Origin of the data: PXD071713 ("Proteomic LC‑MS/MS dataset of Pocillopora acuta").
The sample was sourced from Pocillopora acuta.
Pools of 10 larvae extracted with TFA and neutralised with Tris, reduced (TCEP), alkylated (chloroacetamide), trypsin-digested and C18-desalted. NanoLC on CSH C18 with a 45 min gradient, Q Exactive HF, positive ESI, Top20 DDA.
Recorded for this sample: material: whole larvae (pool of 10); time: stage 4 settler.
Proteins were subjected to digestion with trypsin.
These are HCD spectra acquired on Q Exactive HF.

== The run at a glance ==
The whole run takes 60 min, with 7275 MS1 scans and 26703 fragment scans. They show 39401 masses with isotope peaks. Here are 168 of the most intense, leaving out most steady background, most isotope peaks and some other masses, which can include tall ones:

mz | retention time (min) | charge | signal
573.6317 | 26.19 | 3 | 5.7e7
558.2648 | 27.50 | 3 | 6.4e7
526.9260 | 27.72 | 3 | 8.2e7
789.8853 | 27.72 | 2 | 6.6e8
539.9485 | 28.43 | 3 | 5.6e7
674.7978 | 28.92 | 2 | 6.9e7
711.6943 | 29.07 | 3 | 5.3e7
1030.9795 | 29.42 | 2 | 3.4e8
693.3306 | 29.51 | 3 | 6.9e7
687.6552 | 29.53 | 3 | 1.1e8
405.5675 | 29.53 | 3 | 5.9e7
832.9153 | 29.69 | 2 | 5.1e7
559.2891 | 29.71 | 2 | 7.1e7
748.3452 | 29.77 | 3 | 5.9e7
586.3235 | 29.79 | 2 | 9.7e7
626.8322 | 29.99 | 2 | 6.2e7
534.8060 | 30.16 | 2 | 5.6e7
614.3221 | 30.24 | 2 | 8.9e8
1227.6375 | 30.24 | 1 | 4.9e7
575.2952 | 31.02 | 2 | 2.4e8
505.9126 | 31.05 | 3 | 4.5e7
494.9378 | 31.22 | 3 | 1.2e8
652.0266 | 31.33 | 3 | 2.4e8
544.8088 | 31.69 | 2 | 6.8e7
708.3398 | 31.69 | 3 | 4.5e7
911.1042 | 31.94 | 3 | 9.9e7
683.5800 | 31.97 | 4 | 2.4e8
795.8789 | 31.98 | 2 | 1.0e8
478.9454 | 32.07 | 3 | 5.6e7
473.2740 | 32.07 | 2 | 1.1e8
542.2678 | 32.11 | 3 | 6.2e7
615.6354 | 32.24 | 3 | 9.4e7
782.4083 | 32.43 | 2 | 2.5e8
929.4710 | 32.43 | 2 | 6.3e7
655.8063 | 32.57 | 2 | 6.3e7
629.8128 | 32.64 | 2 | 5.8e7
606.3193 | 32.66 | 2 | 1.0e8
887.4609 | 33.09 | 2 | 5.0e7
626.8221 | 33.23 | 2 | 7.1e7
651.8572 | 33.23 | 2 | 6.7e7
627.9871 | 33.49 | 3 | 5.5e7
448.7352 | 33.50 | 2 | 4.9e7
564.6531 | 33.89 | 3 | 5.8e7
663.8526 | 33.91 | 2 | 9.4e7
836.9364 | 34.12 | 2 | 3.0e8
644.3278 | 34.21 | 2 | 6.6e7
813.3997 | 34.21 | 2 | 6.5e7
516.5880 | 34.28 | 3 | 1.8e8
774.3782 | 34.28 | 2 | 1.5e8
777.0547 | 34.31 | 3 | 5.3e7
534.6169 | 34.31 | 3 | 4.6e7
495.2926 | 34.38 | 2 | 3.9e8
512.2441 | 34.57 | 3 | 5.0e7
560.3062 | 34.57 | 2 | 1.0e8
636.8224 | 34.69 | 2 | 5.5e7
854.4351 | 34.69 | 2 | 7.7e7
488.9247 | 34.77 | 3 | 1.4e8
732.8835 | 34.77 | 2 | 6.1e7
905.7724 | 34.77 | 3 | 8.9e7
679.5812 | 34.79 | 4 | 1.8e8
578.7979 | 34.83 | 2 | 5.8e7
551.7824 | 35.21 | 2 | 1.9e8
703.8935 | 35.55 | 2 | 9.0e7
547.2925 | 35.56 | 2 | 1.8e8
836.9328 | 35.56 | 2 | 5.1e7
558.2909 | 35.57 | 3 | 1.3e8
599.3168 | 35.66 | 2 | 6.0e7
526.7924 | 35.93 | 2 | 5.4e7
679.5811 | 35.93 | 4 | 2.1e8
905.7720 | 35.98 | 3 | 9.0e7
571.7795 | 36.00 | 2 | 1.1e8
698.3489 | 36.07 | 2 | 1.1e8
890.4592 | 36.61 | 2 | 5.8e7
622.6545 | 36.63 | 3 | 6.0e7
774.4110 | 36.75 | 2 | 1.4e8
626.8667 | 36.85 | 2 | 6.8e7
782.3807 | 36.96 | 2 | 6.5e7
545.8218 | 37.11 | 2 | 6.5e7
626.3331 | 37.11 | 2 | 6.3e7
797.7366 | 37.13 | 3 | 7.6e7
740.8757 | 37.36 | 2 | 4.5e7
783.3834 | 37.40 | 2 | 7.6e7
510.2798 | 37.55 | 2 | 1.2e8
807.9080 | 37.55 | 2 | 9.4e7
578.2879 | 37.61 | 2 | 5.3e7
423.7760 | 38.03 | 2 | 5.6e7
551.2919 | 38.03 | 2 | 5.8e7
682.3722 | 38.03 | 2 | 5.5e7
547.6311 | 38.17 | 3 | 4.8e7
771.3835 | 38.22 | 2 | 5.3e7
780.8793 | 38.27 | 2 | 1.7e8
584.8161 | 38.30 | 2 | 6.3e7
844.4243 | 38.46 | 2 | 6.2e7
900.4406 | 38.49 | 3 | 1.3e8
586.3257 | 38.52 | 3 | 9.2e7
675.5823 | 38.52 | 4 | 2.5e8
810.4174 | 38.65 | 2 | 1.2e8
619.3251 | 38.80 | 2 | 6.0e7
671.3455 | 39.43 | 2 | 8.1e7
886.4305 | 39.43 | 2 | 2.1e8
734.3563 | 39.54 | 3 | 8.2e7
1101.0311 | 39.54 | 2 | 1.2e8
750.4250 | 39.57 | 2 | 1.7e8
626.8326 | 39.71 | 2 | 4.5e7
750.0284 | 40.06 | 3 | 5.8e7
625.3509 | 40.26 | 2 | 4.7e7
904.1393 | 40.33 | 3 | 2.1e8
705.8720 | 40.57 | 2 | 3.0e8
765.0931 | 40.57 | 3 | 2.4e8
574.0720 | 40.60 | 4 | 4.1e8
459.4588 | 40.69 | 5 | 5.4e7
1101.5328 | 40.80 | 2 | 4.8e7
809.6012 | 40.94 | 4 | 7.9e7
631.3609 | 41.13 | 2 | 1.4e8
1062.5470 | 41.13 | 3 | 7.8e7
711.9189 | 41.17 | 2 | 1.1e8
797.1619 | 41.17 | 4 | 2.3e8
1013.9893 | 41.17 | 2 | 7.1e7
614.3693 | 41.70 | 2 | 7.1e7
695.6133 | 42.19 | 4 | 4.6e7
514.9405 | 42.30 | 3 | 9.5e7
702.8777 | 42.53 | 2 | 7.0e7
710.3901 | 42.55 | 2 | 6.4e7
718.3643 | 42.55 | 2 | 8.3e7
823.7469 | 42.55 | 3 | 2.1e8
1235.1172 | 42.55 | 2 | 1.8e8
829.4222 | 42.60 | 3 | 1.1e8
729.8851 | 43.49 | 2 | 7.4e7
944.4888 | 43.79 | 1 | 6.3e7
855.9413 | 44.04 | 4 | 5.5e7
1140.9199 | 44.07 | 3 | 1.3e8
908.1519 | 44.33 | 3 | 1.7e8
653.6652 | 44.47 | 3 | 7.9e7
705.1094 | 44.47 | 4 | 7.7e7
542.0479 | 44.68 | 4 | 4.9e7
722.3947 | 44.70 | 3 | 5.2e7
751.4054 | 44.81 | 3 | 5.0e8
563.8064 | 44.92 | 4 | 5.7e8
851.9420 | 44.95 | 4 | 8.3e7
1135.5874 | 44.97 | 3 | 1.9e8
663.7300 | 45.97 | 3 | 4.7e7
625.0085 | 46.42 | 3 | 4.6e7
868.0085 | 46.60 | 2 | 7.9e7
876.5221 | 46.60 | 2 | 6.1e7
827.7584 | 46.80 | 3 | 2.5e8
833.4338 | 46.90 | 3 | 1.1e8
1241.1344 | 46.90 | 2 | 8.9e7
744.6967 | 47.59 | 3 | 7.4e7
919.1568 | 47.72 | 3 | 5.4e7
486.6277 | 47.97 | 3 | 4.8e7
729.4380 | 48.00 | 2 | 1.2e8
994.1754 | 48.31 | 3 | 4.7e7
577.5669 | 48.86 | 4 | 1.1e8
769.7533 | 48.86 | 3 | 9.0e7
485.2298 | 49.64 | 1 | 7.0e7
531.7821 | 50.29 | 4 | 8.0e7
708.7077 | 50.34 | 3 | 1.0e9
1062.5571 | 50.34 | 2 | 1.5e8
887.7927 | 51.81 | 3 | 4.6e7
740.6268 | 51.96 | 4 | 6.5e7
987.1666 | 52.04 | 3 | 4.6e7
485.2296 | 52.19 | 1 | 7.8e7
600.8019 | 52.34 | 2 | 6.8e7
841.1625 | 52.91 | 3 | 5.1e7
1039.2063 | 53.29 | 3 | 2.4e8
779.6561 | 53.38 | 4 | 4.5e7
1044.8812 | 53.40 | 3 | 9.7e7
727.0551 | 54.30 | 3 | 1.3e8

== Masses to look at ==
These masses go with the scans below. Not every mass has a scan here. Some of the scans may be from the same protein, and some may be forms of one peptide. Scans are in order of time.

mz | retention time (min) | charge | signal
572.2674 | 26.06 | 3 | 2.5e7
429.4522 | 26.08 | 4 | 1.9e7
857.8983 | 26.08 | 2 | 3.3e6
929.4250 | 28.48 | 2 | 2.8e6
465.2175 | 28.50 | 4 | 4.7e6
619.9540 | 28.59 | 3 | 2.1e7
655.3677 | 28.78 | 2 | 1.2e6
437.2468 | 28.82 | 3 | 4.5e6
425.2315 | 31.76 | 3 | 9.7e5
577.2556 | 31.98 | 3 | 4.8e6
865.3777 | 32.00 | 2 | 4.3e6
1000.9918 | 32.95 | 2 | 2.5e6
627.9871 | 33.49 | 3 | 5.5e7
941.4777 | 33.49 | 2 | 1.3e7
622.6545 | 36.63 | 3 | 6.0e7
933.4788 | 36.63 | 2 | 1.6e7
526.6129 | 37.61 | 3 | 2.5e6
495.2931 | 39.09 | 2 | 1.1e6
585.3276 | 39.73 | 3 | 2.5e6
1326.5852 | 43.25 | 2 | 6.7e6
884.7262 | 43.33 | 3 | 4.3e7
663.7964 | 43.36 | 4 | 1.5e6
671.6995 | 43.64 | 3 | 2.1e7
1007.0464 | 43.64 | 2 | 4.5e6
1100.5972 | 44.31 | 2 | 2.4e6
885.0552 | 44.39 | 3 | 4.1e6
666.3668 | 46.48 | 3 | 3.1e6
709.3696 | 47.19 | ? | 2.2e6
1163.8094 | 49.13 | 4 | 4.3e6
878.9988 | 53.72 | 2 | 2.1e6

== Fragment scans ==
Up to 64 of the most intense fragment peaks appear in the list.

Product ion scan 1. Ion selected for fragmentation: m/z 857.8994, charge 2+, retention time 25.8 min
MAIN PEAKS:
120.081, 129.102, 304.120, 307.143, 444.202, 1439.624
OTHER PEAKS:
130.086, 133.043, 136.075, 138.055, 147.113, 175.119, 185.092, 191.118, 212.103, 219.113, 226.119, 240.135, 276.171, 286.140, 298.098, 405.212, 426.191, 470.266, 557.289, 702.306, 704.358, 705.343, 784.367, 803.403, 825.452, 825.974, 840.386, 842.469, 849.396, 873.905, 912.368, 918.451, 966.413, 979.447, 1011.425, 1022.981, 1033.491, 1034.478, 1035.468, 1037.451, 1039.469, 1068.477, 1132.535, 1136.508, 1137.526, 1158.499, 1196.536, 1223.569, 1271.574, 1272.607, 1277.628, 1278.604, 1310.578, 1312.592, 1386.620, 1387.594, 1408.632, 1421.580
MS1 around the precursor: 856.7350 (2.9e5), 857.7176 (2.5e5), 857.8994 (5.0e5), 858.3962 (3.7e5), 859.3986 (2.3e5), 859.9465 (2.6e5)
Hits:
1. FKENYDDVFIHC(+57.02)K - 99%
Source protein: CUB and zona pellucida-like domain-containing protein 1 (PMEA_00024742, A0AAU9XKK1, Pocillopora meandrina)
Assignments:
120.081: imm F
129.102: y1-H2O
130.086: y1-NH3
133.043: imm C(cam)
136.075: imm Y
147.113: y1
276.171: b2
298.098: internal HC(+57.02)
307.143: y2
405.212: b3
426.191: y3-H2O
444.202: y3
557.289: y4
704.358: y5
784.367: y12^2+
849.396: precursor-NH3^2+
912.368: b7
918.451: y7
1011.425: b8
1033.491: y8
1158.499: b9
1196.536: y9
1271.574: b10
1310.578: y10
1408.632: b11
1439.624: y11

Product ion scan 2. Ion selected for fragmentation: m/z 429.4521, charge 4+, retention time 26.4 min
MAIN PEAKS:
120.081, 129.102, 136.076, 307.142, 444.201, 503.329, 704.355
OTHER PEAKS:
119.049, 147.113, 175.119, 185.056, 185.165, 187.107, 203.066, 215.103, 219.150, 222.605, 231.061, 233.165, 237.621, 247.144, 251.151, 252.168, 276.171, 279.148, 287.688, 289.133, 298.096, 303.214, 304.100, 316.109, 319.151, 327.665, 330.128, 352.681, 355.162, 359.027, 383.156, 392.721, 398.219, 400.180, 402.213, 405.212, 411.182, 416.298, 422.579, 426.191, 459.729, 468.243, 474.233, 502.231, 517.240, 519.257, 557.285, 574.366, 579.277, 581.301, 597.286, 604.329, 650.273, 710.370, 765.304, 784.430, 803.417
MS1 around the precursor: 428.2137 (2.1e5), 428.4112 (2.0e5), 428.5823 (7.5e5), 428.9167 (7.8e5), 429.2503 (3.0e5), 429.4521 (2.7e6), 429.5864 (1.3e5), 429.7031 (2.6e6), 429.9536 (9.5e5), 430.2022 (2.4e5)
Same neutral mass as scan 1, at another charge. Shared peaks include that scan's b2, b3, y1, y2, y3, y4 and y5.
Hits:
1. FKENYDDVFIHC(+57.02)K - 99%
Source protein: CUB and zona pellucida-like domain-containing protein 1 (PMEA_00024742, A0AAU9XKK1, Pocillopora meandrina)
Assignments:
120.081: imm F
129.102: y1-H2O
136.076: imm Y
147.113: y1
187.107: internal DV-CO
203.066: internal DD-CO
215.103: internal DV
219.150: internal VF-CO
222.605: y3^2+
231.061: internal DD
247.144: internal VF
251.151: internal IH
276.171: b2
279.148: y4^2+
289.133: y2-H2O
298.096: internal HC(+57.02)
307.142: y2
330.128: internal DDV
352.681: y5^2+
398.219: internal FIH
402.213: y6^2+
405.212: b3
411.182: internal IHC(+57.02)
426.191: y3-H2O
444.201: y3
459.729: y7^2+
502.231: b4-NH3
517.240: y8^2+
519.257: b4
557.285: y4
704.355: y5
803.417: y6

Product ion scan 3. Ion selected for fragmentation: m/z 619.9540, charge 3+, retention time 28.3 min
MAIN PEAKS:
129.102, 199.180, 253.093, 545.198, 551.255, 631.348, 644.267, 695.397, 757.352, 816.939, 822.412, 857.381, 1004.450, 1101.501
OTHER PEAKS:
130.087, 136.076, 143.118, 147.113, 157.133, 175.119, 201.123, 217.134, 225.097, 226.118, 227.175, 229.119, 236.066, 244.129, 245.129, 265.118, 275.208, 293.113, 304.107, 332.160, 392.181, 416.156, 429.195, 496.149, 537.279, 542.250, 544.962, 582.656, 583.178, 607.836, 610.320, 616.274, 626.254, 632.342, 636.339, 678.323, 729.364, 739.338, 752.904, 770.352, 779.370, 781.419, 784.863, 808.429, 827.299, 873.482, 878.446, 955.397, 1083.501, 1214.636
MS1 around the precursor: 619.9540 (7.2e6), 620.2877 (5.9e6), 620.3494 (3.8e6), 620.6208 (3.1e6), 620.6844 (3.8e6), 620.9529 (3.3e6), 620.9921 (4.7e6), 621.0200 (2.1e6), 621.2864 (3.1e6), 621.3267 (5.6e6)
Hits:
1. DHYEVIPFSC(+57.02)GYDKK - 99%
Source protein: CUB and zona pellucida-like domain-containing protein 1 (PMEA_00024742, A0AAU9XKK1, Pocillopora meandrina)
Assignments:
129.102: y1-H2O
130.087: y1-NH3
136.076: imm Y
147.113: y1
201.123: internal EV-CO
217.134: internal PF-CO
225.097: a2
229.119: internal EV
244.129: internal DK
245.129: internal PF
253.093: b2
265.118: internal YE-CO
275.208: y2
293.113: internal YE
332.160: internal PFS
392.181: internal YEV
416.156: b3
429.195: y7^2+
496.149: internal C(+57.02)GYD
542.250: y9-H2O^2+
545.198: b4
551.255: y9^2+
610.320: y5
616.274: a5
626.254: b5-H2O
644.267: b5
739.338: b6-H2O
757.352: b6
770.352: y6
857.381: y7
1004.450: y8
1083.501: y9-H2O
1101.501: y9

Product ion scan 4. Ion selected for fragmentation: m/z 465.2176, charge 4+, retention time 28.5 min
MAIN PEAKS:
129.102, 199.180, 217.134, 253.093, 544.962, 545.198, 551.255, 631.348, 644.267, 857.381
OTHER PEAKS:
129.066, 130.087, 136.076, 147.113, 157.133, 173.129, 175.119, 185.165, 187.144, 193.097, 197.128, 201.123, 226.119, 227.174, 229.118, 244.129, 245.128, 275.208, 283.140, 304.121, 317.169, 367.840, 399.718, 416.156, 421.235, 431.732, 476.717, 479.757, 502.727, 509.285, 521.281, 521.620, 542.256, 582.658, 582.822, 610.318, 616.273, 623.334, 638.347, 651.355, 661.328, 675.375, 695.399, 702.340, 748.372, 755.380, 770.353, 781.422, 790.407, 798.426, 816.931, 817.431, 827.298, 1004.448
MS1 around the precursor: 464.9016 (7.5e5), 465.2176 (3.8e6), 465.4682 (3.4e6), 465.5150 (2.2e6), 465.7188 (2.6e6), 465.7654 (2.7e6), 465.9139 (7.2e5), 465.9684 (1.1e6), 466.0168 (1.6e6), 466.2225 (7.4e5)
Same neutral mass as scan 3, at another charge and at about the same time. The peaks in common include scan 3's b5, y1, y2, y5, y6, y7, y8 and y9^2+.
Hits:
1. DHYEVIPFSC(+57.02)GYDKK - 99%
Source protein: CUB and zona pellucida-like domain-containing protein 1 (PMEA_00024742, A0AAU9XKK1, Pocillopora meandrina)
Assignments:
129.102: y1-H2O
130.087: y1-NH3
136.076: imm Y
147.113: y1
253.093: b2
275.208: y2
367.840: y9^3+
416.156: b3
502.727: y8^2+
545.198: b4
551.255: y9^2+
610.318: y5
616.273: a5
644.267: b5
770.353: y6
857.381: y7
1004.448: y8

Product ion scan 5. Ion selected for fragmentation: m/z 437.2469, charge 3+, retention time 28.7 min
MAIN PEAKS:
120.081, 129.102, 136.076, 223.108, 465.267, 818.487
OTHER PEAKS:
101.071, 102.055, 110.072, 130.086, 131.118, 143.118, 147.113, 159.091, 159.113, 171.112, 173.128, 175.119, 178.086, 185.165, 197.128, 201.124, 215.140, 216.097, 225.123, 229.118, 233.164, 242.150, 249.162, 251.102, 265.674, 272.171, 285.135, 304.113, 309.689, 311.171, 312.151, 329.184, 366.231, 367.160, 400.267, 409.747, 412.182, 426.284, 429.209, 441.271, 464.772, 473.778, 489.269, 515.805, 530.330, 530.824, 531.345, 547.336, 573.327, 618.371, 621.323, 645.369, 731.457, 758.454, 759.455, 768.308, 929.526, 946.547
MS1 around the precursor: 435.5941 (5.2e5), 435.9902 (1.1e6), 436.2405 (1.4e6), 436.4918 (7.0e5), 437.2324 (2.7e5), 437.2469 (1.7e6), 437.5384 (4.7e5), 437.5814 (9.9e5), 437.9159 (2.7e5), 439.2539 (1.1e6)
Hits:
1. SYIQSLAFKPR - 99%
Source protein: Mitogen-activated protein kinase (pdam_00020223, A0A3M6TX07, Pocillopora damicornis)
Assignments:
101.071: imm Q
120.081: imm F
136.076: imm Y
173.128: internal SL-CO
175.119: y1
201.124: internal SL
216.097: internal QS
223.108: a2
242.150: internal IQ
251.102: b2
272.171: y2
309.689: y5^2+
311.171: internal IQS-H2O
329.184: internal IQS
366.231: y6^2+
400.267: y3
409.747: y7^2+
464.772: y8-H2O^2+
465.267: y8-NH3^2+
473.778: y8^2+
547.336: y4
618.371: y5
731.457: y6
818.487: y7
929.526: y8-NH3
946.547: y8

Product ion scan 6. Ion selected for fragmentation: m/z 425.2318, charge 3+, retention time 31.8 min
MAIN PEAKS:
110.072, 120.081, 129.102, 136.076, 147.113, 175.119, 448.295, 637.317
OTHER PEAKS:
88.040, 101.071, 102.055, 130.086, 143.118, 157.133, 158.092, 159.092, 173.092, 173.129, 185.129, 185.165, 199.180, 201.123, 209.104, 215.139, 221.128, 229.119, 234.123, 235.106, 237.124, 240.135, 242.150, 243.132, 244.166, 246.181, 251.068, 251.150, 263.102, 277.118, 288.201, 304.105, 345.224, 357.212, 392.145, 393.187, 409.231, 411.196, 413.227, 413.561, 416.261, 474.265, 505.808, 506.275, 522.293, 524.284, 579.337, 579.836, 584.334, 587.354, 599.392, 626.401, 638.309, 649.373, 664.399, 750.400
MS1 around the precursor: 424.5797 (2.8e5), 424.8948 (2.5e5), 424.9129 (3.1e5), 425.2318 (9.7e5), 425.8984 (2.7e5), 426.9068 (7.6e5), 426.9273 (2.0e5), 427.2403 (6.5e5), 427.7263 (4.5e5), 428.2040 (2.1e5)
Hits:
1. AHTTILDFEVK - 99%
Source protein: Glutathione peroxidase (PMEA_00024325, A0AAU9XIH1, Pocillopora meandrina)
Assignments:
88.040: imm D
102.055: imm E
110.072: imm H
120.081: imm F
129.102: y1-H2O
130.086: y1-NH3
147.113: y1
209.104: b2
246.181: y2
357.212: y3-H2O
392.145: internal DFE
393.187: b4-H2O
411.196: b4
474.265: y8-NH3^2+
506.275: b5-H2O
522.293: y4
524.284: b5
637.317: y5
750.400: y6

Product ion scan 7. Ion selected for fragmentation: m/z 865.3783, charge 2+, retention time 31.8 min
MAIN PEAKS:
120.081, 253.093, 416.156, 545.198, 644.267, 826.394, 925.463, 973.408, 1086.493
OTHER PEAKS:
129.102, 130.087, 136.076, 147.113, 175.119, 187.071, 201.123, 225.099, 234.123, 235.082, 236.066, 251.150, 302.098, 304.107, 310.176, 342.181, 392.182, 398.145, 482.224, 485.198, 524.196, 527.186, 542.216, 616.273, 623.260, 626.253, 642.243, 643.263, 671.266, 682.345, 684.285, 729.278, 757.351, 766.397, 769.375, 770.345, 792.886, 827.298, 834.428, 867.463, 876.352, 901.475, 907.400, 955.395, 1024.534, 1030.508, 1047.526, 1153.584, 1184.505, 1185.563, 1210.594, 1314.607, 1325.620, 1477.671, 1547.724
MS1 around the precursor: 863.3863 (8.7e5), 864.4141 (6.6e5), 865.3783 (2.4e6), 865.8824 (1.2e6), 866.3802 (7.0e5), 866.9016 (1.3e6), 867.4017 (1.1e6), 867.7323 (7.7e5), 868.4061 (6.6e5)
Against scan 3, the neutral mass is about 128.10 Da lighter. Recurring here: scan 3's b2, b3, b4, b5, b6 and y1. Moved by the same mass: scan 3's y5 to 482.224 (y4 here), y8 to 876.352 (y7 here), y9 to 973.408 (y8 here).
Hits:
1. DHYEVIPFSC(+57.02)GYDK - 99%
Source protein: CUB and zona pellucida-like domain-containing protein 1 (PMEA_00024742, A0AAU9XKK1, Pocillopora meandrina)
Assignments:
120.081: imm F
129.102: y1-H2O
130.087: y1-NH3
136.076: imm Y
147.113: y1
225.099: a2
235.082: b2-H2O
253.093: b2
392.182: internal YEV
398.145: b3-H2O
416.156: b3
482.224: y4
527.186: b4-H2O
545.198: b4
616.273: a5
626.253: b5-H2O
644.267: b5
757.351: b6
876.352: y7
955.395: y8-H2O
973.408: y8
1086.493: y9
1185.563: y10
1314.607: y11
1477.671: y12

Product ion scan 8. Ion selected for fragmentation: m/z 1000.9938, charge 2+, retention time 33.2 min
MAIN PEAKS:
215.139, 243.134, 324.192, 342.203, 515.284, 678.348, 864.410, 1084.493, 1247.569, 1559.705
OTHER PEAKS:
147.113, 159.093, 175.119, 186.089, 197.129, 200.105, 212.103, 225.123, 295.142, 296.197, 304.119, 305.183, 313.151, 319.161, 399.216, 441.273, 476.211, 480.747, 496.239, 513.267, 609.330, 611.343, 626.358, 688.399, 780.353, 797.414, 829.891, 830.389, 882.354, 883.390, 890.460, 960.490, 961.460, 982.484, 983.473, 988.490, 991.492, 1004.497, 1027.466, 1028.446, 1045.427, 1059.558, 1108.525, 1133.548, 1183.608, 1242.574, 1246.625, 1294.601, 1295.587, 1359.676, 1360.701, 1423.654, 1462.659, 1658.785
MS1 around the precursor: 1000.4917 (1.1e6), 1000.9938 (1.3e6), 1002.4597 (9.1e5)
Hits: not identified
Several fragments fit a peptide of similar m/z: ELVVPSQYGYGEYPVGDK (2+), giving y1 147.113, b2 243.134, y3 319.161, b3 342.203, b4 441.273, y5 515.284, y6 678.348, y8 864.410, y9 1027.466, y10 1084.493, y14 1559.705

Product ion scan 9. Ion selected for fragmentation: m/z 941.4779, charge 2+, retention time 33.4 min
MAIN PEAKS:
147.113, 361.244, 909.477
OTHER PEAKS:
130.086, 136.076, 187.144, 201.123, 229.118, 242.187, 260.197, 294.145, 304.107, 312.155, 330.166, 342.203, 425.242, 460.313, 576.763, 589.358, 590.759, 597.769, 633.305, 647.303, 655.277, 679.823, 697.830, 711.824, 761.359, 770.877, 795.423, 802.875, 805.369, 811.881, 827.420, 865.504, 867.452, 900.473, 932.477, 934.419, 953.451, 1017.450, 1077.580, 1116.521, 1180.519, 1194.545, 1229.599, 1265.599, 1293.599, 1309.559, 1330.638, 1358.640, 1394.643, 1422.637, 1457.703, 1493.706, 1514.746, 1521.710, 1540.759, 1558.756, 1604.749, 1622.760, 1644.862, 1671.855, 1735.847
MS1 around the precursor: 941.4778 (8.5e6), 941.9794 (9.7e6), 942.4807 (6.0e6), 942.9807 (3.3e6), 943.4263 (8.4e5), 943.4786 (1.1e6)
Hits:
1. IDIM(+15.99)C(+57.02)RPDYIEVTLK - 99%
Source protein: CUB and zona pellucida-like domain-containing protein 1 (PMEA_00024742, A0AAU9XKK1, Pocillopora meandrina)
Assignments:
130.086: y1-NH3
136.076: imm Y
147.113: y1
201.123: a2
229.118: b2
242.187: y2-H2O
260.197: y2
312.155: internal EVT-H2O
330.166: internal EVT
342.203: b3
361.244: y3
425.242: b4-CH4SO
460.313: y4
589.358: y5
590.759: b9^2+
647.303: b10^2+
711.824: b11^2+
761.359: b12^2+
770.877: y12^2+
795.423: y13-CH4SO^2+
802.875: b13-H2O^2+
805.369: b6
811.881: b13^2+
827.420: y13^2+
865.504: y7
909.477: precursor-CH4SO^2+
932.477: precursor-H2O^2+
953.451: b8-CH4SO
1017.450: b8
1077.580: y9
1116.521: b9-CH4SO
1180.519: b9
1229.599: b10-CH4SO
1265.599: a10
1293.599: b10
1358.640: b11-CH4SO
1394.643: a11
1422.637: b11
1457.703: b12-CH4SO
1493.706: a12
1521.710: b12
1540.759: y12
1558.756: b13-CH4SO
1604.749: b13-H2O
1622.760: b13
1735.847: b14

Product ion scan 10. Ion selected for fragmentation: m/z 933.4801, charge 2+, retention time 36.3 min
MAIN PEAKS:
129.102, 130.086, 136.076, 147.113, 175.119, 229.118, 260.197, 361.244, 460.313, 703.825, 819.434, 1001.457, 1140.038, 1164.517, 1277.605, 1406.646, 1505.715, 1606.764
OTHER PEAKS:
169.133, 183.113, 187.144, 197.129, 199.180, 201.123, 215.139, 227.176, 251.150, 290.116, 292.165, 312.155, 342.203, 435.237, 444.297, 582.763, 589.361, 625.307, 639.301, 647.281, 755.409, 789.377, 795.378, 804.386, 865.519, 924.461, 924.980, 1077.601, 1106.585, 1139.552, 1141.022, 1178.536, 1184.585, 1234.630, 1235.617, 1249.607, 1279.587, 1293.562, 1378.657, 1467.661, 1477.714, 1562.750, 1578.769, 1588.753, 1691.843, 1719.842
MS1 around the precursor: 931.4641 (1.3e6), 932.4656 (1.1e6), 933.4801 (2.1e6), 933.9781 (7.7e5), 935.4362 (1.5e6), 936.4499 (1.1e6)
Compared with scan 9, the neutral mass is about 16.00 Da lighter. The peaks in common include that scan's b2, b3, y1, y2, y3, y4 and y5. Shifted by that mass, divided by the ion's charge: that scan's b6 to 789.377, b8 to 1001.457, b9 to 1164.517, b9^2+ to 582.763, b10 to 1277.605.
Hits:
1. IDIMC(+57.02)RPDYIEVTLK - 99%
Source protein: CUB and zona pellucida-like domain-containing protein 1 (PMEA_00024742, A0AAU9XKK1, Pocillopora meandrina)
Assignments:
129.102: y1-H2O
130.086: y1-NH3
136.076: imm Y
147.113: y1
187.144: internal TL-CO
197.129: internal TL-H2O
201.123: a2
215.139: internal TL
229.118: b2
260.197: y2
342.203: b3
361.244: y3
460.313: y4
582.763: b9^2+
589.361: y5
639.301: b10^2+
703.825: b11^2+
789.377: b6
795.378: b13-NH3^2+
1001.457: b8
1164.517: b9
1249.607: a10
1277.605: b10
1378.657: a11
1406.646: b11
1477.714: a12
1505.715: b12
1578.769: a13
1588.753: b13-H2O
1606.764: b13
1691.843: a14
1719.842: b14

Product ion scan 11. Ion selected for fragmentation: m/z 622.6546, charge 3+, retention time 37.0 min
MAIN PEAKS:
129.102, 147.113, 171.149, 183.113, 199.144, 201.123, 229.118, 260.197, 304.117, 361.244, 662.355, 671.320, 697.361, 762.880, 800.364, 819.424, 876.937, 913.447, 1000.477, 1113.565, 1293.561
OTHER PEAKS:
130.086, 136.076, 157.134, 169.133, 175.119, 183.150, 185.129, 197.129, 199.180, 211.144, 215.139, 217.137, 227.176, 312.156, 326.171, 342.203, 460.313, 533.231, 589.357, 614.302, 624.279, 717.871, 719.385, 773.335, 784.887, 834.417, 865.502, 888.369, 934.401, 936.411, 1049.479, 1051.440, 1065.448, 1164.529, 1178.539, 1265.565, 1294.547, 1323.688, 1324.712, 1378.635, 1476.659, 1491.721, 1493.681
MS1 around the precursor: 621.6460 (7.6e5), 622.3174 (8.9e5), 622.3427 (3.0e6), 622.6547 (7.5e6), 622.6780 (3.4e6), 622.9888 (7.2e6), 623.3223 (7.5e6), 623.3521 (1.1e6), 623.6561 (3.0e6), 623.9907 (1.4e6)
The same neutral mass as scan 10, at another charge. Shared peaks include scan 10's b2, b3, b9, y1, y2, y3, y4 and y5.
Hits:
1. IDIMC(+57.02)RPDYIEVTLK - 99%
Source protein: CUB and zona pellucida-like domain-containing protein 1 (PMEA_00024742, A0AAU9XKK1, Pocillopora meandrina)
Assignments:
129.102: y1-H2O
130.086: y1-NH3
136.076: imm Y
147.113: y1
201.123: a2
229.118: b2
260.197: y2
342.203: b3
361.244: y3
460.313: y4
589.357: y5
697.361: y11^2+
762.880: y12^2+
819.424: y13^2+
865.502: y7
876.937: y14^2+
1164.529: b9

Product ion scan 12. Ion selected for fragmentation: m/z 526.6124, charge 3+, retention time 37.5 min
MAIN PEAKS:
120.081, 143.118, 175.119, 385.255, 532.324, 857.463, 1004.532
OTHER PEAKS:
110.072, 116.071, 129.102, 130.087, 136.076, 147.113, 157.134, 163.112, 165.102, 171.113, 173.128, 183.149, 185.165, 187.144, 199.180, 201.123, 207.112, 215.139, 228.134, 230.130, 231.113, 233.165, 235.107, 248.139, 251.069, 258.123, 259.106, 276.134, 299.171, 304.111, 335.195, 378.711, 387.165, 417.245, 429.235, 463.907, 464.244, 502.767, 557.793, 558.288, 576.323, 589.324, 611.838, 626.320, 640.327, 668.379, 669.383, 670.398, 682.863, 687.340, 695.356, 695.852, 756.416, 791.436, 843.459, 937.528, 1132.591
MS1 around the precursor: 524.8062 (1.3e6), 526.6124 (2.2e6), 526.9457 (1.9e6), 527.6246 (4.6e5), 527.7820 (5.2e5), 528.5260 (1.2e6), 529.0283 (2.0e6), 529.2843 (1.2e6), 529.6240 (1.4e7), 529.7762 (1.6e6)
Hits:
1. GIQFQFTSHFPIR - 99%
Source protein: DSBA-like thioredoxin domain-containing protein (PMEA_00023262, A0AAU9XFN4, Pocillopora meandrina)
Assignments:
110.072: imm H
120.081: imm F
143.118: a2
171.113: b2
175.119: y1
248.139: internal QF-CO
276.134: internal QF
299.171: b3
335.195: y5^2+
378.711: y6^2+
385.255: y3
429.235: y7^2+
502.767: y8^2+
532.324: y4
557.793: y9-H2O^2+
558.288: y9-NH3^2+
640.327: y10^2+
669.383: y5
695.356: y11-H2O^2+
695.852: y11-NH3^2+
756.416: y6
857.463: y7
1004.532: y8
1132.591: y9

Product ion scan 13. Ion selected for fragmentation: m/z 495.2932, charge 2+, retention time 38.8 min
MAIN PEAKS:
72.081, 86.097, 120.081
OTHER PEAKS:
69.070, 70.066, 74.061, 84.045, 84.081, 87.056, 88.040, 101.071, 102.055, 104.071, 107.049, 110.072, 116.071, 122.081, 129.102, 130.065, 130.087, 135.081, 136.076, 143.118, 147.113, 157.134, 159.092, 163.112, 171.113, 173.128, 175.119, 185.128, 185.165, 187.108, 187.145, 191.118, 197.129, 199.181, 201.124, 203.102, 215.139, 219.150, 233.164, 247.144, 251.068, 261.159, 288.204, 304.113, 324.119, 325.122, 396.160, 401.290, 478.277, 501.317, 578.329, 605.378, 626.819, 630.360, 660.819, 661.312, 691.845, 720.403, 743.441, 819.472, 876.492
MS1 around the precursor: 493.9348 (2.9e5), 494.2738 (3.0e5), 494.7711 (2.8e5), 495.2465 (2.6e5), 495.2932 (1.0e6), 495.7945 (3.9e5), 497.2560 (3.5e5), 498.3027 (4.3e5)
Hits:
1. LGVDGFILR - 99%
Source protein: 5'-nucleotidase domain-containing protein 1 (pdam_00003562, A0A3M6V8F2, Pocillopora damicornis)
Assignments:
72.081: imm V
86.097: imm L/I
88.040: imm D
120.081: imm F
143.118: a2
171.113: b2
175.119: y1
233.164: internal FI-CO
261.159: internal FI
288.204: y2
401.290: y3
605.378: y5
720.403: y6
819.472: y7
876.492: y8

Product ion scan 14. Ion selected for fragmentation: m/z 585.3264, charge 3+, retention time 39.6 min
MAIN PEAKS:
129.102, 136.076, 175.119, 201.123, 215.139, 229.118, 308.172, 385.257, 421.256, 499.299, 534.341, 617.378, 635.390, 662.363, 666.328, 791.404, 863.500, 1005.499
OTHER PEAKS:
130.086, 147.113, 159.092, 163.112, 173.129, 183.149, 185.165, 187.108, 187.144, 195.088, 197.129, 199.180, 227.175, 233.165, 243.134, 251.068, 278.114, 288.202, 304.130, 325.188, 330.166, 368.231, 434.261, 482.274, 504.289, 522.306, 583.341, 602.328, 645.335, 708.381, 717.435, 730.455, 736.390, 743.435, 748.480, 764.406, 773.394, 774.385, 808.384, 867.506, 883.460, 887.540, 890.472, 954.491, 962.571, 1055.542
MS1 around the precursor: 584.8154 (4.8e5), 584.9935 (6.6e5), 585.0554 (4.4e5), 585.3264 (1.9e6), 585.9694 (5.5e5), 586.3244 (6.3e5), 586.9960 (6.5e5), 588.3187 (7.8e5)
Hits:
1. GHLILTLDVEYNPIR isolated at M+1 - 99%
Source protein: C2 domain-containing protein (pdam_00010401, A0A3M6UR25, Pocillopora damicornis)
Assignments:
136.076: imm Y
175.119: y1
187.144: internal LT-CO
195.088: b2
197.129: internal LT-H2O
199.180: internal LI-CO
201.123: internal LD-CO
215.139: internal LT
227.175: internal LI
229.118: internal LD
278.114: internal YN
288.202: y2
308.172: b3
325.188: internal NPI
330.166: internal TLD
368.231: y3-NH3
385.257: y3
421.256: b4
482.274: y4-NH3
499.299: y4
534.341: b5
617.378: b6-H2O
635.390: b6
645.335: y5-NH3
662.363: y5
730.455: b7-H2O
748.480: b7
773.394: y6-H2O
774.385: y6-NH3
791.404: y6
863.500: b8
890.472: y7
962.571: b9
1005.499: y8

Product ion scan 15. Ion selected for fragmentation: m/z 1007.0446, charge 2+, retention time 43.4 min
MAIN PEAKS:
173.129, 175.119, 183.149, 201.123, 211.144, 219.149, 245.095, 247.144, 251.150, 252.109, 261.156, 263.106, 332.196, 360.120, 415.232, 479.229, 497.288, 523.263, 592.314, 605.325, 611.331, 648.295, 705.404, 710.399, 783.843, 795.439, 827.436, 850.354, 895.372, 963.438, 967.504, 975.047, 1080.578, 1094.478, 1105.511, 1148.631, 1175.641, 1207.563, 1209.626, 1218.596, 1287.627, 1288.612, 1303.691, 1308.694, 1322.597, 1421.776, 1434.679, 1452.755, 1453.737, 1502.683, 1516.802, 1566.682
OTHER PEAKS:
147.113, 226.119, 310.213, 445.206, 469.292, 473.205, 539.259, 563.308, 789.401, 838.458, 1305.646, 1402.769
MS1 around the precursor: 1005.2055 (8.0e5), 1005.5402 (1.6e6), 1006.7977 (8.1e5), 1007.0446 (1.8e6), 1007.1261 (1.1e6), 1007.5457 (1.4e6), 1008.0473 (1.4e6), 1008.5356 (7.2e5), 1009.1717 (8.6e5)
Hits:
1. FVIHNVQELEVLLM(+15.99)ANK - 99%
Source protein: 60S ribosomal protein L32 (pdam_00015136, A0A3M6U1Q6, Pocillopora damicornis)
Assignments:
147.113: y1
219.149: a2
247.144: b2
261.156: y2
332.196: y3
415.232: y4-CH4SO
469.292: a4
479.229: y4
497.288: b4
592.314: y5
605.325: b10^2+
611.331: b5
705.404: y6
710.399: b6
795.439: y14-CH4SO^2+
827.436: y14^2+
838.458: b7
967.504: b8
975.047: precursor-CH4SO^2+
1080.578: b9
1175.641: y10
1209.626: b10
1303.691: y11
1308.694: b11
1402.769: y12
1421.776: b12
1516.802: y13
Apparently also in the isolation window: ASVHQPDC(+57.02)PLLSFPM(+15.99)DIM(+15.99)ISDTEKTR (3+), giving y1 175.119, b5 523.263, b8 895.372, b10 1105.511, b11 1218.596

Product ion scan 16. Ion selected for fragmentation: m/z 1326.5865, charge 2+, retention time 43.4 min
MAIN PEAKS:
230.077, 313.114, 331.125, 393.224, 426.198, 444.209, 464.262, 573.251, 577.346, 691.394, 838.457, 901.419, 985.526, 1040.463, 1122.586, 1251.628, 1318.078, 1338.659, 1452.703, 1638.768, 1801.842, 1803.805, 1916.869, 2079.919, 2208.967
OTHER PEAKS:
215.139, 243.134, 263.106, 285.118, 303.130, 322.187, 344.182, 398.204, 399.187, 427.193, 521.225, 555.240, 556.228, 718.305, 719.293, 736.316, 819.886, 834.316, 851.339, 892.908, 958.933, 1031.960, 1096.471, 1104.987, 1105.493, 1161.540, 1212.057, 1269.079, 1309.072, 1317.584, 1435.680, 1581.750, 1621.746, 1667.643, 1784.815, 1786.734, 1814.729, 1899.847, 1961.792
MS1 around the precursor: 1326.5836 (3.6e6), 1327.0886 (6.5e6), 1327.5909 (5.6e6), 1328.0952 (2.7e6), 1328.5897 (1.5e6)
Hits:
1. DNTLEYDYGENSEHFFNLAAFR - 99%
Source protein: CUB and zona pellucida-like domain-containing protein 1 (PMEA_00024742, A0AAU9XKK1, Pocillopora meandrina)
Assignments:
215.139: internal TL
230.077: b2
243.134: internal LE
303.130: a3
313.114: b3-H2O
322.187: y2
331.125: b3
344.182: internal TLE
393.224: y3
426.198: b4-H2O
444.209: b4
464.262: y4
521.225: internal LEYD
555.240: b5-H2O
556.228: b5-NH3
573.251: b5
577.346: y5
691.394: y6
718.305: b6-H2O
719.293: b6-NH3
736.316: b6
819.886: y14^2+
838.457: y7
851.339: b7
892.908: y15-NH3^2+
901.419: y15^2+
958.933: y16^2+
985.526: y8
1031.960: y17-NH3^2+
1040.463: y17^2+
1096.471: y18-NH3^2+
1104.987: y18^2+
1105.493: y18^2+ 13C
1122.586: y9
1212.057: y20^2+
1251.628: y10
1269.079: y21^2+
1317.584: precursor-H2O^2+
1318.078: precursor-NH3^2+
1338.659: y11
1435.680: y12-NH3
1452.703: y12
1581.750: y13
1621.746: y14-NH3
1638.768: y14
1667.643: b14
1784.815: y15-NH3
1801.842: y15
1814.729: b15
1899.847: y16-NH3
1916.869: y16
1961.792: b16
2079.919: y17
2208.967: y18

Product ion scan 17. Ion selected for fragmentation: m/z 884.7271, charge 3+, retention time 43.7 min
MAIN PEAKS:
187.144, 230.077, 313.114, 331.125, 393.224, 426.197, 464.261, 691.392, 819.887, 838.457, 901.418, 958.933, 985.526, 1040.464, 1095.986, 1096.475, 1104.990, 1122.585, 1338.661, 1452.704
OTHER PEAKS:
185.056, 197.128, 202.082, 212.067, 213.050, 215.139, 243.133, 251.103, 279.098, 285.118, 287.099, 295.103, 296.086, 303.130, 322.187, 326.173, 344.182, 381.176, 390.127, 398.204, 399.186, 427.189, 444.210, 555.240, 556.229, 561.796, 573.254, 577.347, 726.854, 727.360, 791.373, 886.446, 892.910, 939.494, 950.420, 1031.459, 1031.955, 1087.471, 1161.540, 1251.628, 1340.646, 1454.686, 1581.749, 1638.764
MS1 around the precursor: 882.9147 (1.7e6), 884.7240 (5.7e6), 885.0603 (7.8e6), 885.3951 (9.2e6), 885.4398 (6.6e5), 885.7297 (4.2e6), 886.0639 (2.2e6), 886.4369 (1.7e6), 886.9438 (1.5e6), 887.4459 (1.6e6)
Same neutral mass as scan 16, at another charge and at about the same time. The peaks in common include that scan's y12, y13, y14, y14^2+, y15^2+, y16^2+, y17^2+ and y18^2+.
Hits:
1. DNTLEYDYGENSEHFFNLAAFR - 99%
Source protein: CUB and zona pellucida-like domain-containing protein 1 (PMEA_00024742, A0AAU9XKK1, Pocillopora meandrina)
Assignments:
187.144: internal TL-CO
197.128: internal TL-H2O
202.082: a2
212.067: b2-H2O
213.050: b2-NH3
215.139: internal TL
230.077: b2
243.133: internal LE
251.103: internal YD-CO
279.098: internal YD
303.130: a3
313.114: b3-H2O
322.187: y2
326.173: internal TLE-H2O
331.125: b3
344.182: internal TLE
393.224: y3
426.197: b4-H2O
444.210: b4
464.261: y4
555.240: b5-H2O
556.229: b5-NH3
561.796: y9^2+
573.254: b5
577.347: y5
691.392: y6
726.854: y12^2+
727.360: y12^2+ 13C
791.373: y13^2+
819.887: y14^2+
838.457: y7
892.910: y15-NH3^2+
901.418: y15^2+
950.420: y16-NH3^2+
958.933: y16^2+
985.526: y8
1031.459: y17-H2O^2+
1031.955: y17-NH3^2+
1040.464: y17^2+
1095.986: y18-H2O^2+
1096.475: y18-NH3^2+
1104.990: y18^2+
1122.585: y9
1251.628: y10
1338.661: y11
1452.704: y12
1581.749: y13
1638.764: y14

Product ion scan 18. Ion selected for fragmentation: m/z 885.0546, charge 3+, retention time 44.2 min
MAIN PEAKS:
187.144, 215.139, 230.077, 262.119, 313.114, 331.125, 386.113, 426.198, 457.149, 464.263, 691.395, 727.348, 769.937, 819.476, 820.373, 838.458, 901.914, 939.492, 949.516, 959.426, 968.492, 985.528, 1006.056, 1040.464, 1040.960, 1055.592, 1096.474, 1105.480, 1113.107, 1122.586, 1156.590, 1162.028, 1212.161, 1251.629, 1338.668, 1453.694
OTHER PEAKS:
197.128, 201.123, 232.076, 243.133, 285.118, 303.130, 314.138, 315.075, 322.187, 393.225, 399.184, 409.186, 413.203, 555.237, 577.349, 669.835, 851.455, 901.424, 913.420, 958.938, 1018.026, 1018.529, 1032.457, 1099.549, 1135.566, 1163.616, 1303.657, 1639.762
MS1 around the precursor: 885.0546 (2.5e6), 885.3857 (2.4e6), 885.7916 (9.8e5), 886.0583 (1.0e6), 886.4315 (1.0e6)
Relative to scan 17, this peptide measures about 0.98 Da heavier. The peaks in common include scan 17's y4, y5, y6, y7, y8, y9, y10 and y11. Moved by the same mass, divided by the ion's charge: scan 17's y12 to 1453.694, y12^2+ to 727.348, y14 to 1639.762, y14^2+ to 820.373, y15^2+ to 901.914.
Hits:
1. DNTLEYDYGEN(+0.98)SEHFFNLAAFR - 99%
Source protein: CUB and zona pellucida-like domain-containing protein 1 (PMEA_00024742, A0AAU9XKK1, Pocillopora meandrina)
Assignments:
187.144: internal TL-CO
197.128: internal TL-H2O
215.139: internal TL
230.077: b2
243.133: internal LE
262.119: internal FN
303.130: a3
313.114: b3-H2O
322.187: y2
331.125: b3
393.225: y3
409.186: internal FFN
426.198: b4-H2O
464.263: y4
555.237: b5-H2O
577.349: y5
669.835: y11^2+
691.395: y6
727.348: y12^2+
820.373: y14^2+
838.458: y7
901.914: y15^2+
959.426: y16^2+
985.528: y8
1040.960: y17^2+
1096.474: y18-H2O^2+
1105.480: y18^2+
1122.586: y9
1162.028: y19^2+
1251.629: y10
1338.668: y11
1453.694: y12
1639.762: y14

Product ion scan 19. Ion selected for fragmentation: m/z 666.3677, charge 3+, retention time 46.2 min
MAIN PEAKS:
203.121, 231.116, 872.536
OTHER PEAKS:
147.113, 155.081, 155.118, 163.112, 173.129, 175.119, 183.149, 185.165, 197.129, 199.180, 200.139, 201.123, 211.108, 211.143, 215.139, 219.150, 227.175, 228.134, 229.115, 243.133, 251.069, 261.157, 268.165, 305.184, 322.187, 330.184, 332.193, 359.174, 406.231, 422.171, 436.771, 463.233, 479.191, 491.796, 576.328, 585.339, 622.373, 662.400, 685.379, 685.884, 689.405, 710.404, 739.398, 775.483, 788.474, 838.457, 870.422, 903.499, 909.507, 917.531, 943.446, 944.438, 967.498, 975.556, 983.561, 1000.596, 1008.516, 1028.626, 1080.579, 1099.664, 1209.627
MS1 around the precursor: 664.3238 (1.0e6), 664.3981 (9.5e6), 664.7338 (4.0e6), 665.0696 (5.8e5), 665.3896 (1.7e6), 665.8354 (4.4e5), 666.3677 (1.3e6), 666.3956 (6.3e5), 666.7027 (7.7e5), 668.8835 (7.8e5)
Compared with scan 15, this peptide measures about 15.99 Da lighter. Recurring here: scan 15's b6, b7, b8, b9, b10, y1, y2 and y3. Moved by the same mass: that scan's y4 to 463.233, y6 to 689.405.
Hits:
1. FVIHNVQELEVLLMANK - 99%
Source protein: 60S ribosomal protein L32 (pdam_00015136, A0A3M6U1Q6, Pocillopora damicornis)
Assignments:
147.113: y1
219.150: a2
261.157: y2
332.193: y3
463.233: y4
685.379: y12-NH3^2+
685.884: y12-NH3^2+ 13C
689.405: y6
710.404: b6
788.474: y7
838.457: b7
967.498: b8
1080.579: b9
1209.627: b10

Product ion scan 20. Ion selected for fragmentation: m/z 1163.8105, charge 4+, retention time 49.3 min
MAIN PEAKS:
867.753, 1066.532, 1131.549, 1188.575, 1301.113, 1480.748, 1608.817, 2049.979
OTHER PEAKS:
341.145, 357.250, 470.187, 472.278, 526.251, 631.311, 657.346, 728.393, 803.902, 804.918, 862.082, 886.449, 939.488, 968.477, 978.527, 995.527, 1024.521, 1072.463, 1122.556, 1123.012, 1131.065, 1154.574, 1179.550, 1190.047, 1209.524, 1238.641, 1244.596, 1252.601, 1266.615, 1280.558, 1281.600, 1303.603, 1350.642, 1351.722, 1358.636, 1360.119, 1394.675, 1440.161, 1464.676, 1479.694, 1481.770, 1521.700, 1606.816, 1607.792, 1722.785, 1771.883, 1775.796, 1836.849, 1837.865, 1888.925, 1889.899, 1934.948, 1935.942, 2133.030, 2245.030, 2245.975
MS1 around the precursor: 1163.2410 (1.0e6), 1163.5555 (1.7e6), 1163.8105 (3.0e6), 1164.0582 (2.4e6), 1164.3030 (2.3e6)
Hits:
1. ITIEEALAHPYLEQYYDPQDEPVAEEPFRFETELDDLPK isolated at M+2 - 90%
Source protein: Mitogen-activated protein kinase (pdam_00020223, A0A3M6TX07, Pocillopora damicornis)
Assignments:
341.145: internal DPQ
357.250: y3
470.187: internal PQDE
472.278: y4
526.251: internal PVAEE
631.311: internal PYLEQ
657.346: b6
803.902: y13^2+
804.918: b14^2+
867.753: y22^3+
886.449: b15^2+
968.477: y16^2+
978.527: b9
1066.532: y18^2+
1122.556: y19-NH3^2+
1131.065: y19^2+
1179.550: y20-H2O^2+
1188.575: y20^2+
1238.641: b11
1252.601: y21^2+
1301.113: y22^2+
1351.722: b12
1358.636: y23^2+
1440.161: y24^2+
1480.748: b13
1521.700: y25^2+
1606.816: y13
1608.817: b14
1722.785: b29^2+
1771.883: b15
1836.849: y30^2+
1934.948: b16
1935.942: y16
2049.979: b17

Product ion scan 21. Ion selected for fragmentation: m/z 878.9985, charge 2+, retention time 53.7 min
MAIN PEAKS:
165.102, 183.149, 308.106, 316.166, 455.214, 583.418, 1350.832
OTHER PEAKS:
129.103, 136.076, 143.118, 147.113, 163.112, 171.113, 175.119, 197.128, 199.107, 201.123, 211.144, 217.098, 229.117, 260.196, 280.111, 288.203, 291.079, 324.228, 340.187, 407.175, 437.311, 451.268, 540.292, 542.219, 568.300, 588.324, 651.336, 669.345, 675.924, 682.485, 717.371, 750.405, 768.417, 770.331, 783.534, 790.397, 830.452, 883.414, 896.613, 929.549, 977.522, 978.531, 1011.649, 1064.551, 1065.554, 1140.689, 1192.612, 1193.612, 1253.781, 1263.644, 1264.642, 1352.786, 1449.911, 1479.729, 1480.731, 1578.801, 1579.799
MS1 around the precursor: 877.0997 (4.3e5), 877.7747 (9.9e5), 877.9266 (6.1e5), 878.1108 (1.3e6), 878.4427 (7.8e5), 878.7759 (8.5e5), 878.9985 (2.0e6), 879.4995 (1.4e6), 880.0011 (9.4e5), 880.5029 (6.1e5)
Hits:
1. FC(+57.02)VPIEDITVPLILK - 99%
Source protein: C2 domain-containing protein (pdam_00010401, A0A3M6UR25, Pocillopora damicornis)
Assignments:
129.103: y1-H2O
147.113: y1
260.196: y2
280.111: a2
308.106: b2
324.228: internal PLI
340.187: internal PIE
407.175: b3
437.311: internal PLIL
455.214: internal PIED
568.300: internal PIEDI
583.418: y5
669.345: internal PIEDIT
675.924: y12^2+
682.485: y6
783.534: y7
896.613: y8
1011.649: y9
1140.689: y10
1253.781: y11
1350.832: y12
1449.911: y13
Apparently also in the isolation window: VAPTNNDIDIVESAQSFLEHYIR (3+), giving b2 171.113, y1 175.119, y2 288.203, y3 451.268, y4 588.324, y5 717.371, y6 830.452, y7 977.522, y8 1064.551, y9 1192.612, y10 1263.644, y12 1479.729, y13 1578.801

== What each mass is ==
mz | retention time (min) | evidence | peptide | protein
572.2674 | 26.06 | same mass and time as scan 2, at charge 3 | FKENYDDVFIHC(+57.02)K | CUB and zona pellucida-like domain-containing protein 1 (A0AAU9XKK1)
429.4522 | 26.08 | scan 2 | FKENYDDVFIHC(+57.02)K | CUB and zona pellucida-like domain-containing protein 1 (A0AAU9XKK1)
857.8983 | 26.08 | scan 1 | FKENYDDVFIHC(+57.02)K | CUB and zona pellucida-like domain-containing protein 1 (A0AAU9XKK1)
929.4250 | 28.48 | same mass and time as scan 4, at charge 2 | DHYEVIPFSC(+57.02)GYDKK | CUB and zona pellucida-like domain-containing protein 1 (A0AAU9XKK1)
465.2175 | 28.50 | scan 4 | DHYEVIPFSC(+57.02)GYDKK | CUB and zona pellucida-like domain-containing protein 1 (A0AAU9XKK1)
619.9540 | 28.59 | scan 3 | DHYEVIPFSC(+57.02)GYDKK | CUB and zona pellucida-like domain-containing protein 1 (A0AAU9XKK1)
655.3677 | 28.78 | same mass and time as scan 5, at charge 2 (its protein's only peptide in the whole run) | SYIQSLAFKPR | Mitogen-activated protein kinase (A0A3M6TX07) (rests on one peptide)
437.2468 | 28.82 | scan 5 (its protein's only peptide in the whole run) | SYIQSLAFKPR | Mitogen-activated protein kinase (A0A3M6TX07) (rests on one peptide)
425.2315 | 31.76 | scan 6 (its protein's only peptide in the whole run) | AHTTILDFEVK | Glutathione peroxidase (A0AAU9XIH1) (rests on one peptide)
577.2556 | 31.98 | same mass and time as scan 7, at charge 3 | DHYEVIPFSC(+57.02)GYDK | CUB and zona pellucida-like domain-containing protein 1 (A0AAU9XKK1)
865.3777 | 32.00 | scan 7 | DHYEVIPFSC(+57.02)GYDK | CUB and zona pellucida-like domain-containing protein 1 (A0AAU9XKK1)
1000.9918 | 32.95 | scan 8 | unassigned | -
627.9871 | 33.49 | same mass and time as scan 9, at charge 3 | IDIM(+15.99)C(+57.02)RPDYIEVTLK | CUB and zona pellucida-like domain-containing protein 1 (A0AAU9XKK1)
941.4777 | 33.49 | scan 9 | IDIM(+15.99)C(+57.02)RPDYIEVTLK | CUB and zona pellucida-like domain-containing protein 1 (A0AAU9XKK1)
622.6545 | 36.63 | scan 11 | IDIMC(+57.02)RPDYIEVTLK | CUB and zona pellucida-like domain-containing protein 1 (A0AAU9XKK1)
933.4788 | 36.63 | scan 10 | IDIMC(+57.02)RPDYIEVTLK | CUB and zona pellucida-like domain-containing protein 1 (A0AAU9XKK1)
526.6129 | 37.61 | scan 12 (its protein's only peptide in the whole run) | GIQFQFTSHFPIR | DSBA-like thioredoxin domain-containing protein (A0AAU9XFN4) (rests on one peptide)
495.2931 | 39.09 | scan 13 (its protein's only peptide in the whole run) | LGVDGFILR | 5'-nucleotidase domain-containing protein 1 (A0A3M6V8F2) (rests on one peptide)
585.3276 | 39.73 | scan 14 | GHLILTLDVEYNPIR isolated at M+1 | C2 domain-containing protein (A0A3M6UR25)
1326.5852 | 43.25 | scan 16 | DNTLEYDYGENSEHFFNLAAFR | CUB and zona pellucida-like domain-containing protein 1 (A0AAU9XKK1)
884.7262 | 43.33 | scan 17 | DNTLEYDYGENSEHFFNLAAFR | CUB and zona pellucida-like domain-containing protein 1 (A0AAU9XKK1)
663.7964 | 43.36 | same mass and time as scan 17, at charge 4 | DNTLEYDYGENSEHFFNLAAFR | CUB and zona pellucida-like domain-containing protein 1 (A0AAU9XKK1)
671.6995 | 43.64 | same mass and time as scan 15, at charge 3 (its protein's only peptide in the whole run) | FVIHNVQELEVLLM(+15.99)ANK | 60S ribosomal protein L32 (A0A3M6U1Q6) (rests on one peptide)
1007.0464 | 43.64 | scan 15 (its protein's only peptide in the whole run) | FVIHNVQELEVLLM(+15.99)ANK | 60S ribosomal protein L32 (A0A3M6U1Q6) (rests on one peptide)
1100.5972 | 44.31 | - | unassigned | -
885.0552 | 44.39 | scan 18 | DNTLEYDYGEN(+0.98)SEHFFNLAAFR | CUB and zona pellucida-like domain-containing protein 1 (A0AAU9XKK1)
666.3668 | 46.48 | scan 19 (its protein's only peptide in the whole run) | FVIHNVQELEVLLMANK | 60S ribosomal protein L32 (A0A3M6U1Q6) (rests on one peptide)
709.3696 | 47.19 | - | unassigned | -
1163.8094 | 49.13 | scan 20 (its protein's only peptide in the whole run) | ITIEEALAHPYLEQYYDPQDEPVAEEPFRFETELDDLPK isolated at M+2 | Mitogen-activated protein kinase (A0A3M6TX07) (rests on one peptide)
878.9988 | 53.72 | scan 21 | FC(+57.02)VPIEDITVPLILK | C2 domain-containing protein (A0A3M6UR25)

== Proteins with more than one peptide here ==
- Scans 1, 2, 3, 4, 7, 9, 10, 11, 16, 17 and 18: 5 peptides of CUB and zona pellucida-like domain-containing protein 1 (PMEA_00024742, A0AAU9XKK1, Pocillopora meandrina). These scans cover residues 154-168, 241-255 and 353-387 of its 1953 residues.
- Scans 5 and 20: 2 peptides of Mitogen-activated protein kinase (pdam_00020223, A0A3M6TX07, Pocillopora damicornis). These scans cover residues 290-300 and 330-368 of its 396 residues.
- Scans 14 and 21: 2 peptides of C2 domain-containing protein (pdam_00010401, A0A3M6UR25, Pocillopora damicornis). These scans cover residues 190-204 and 557-571 of its 822 residues.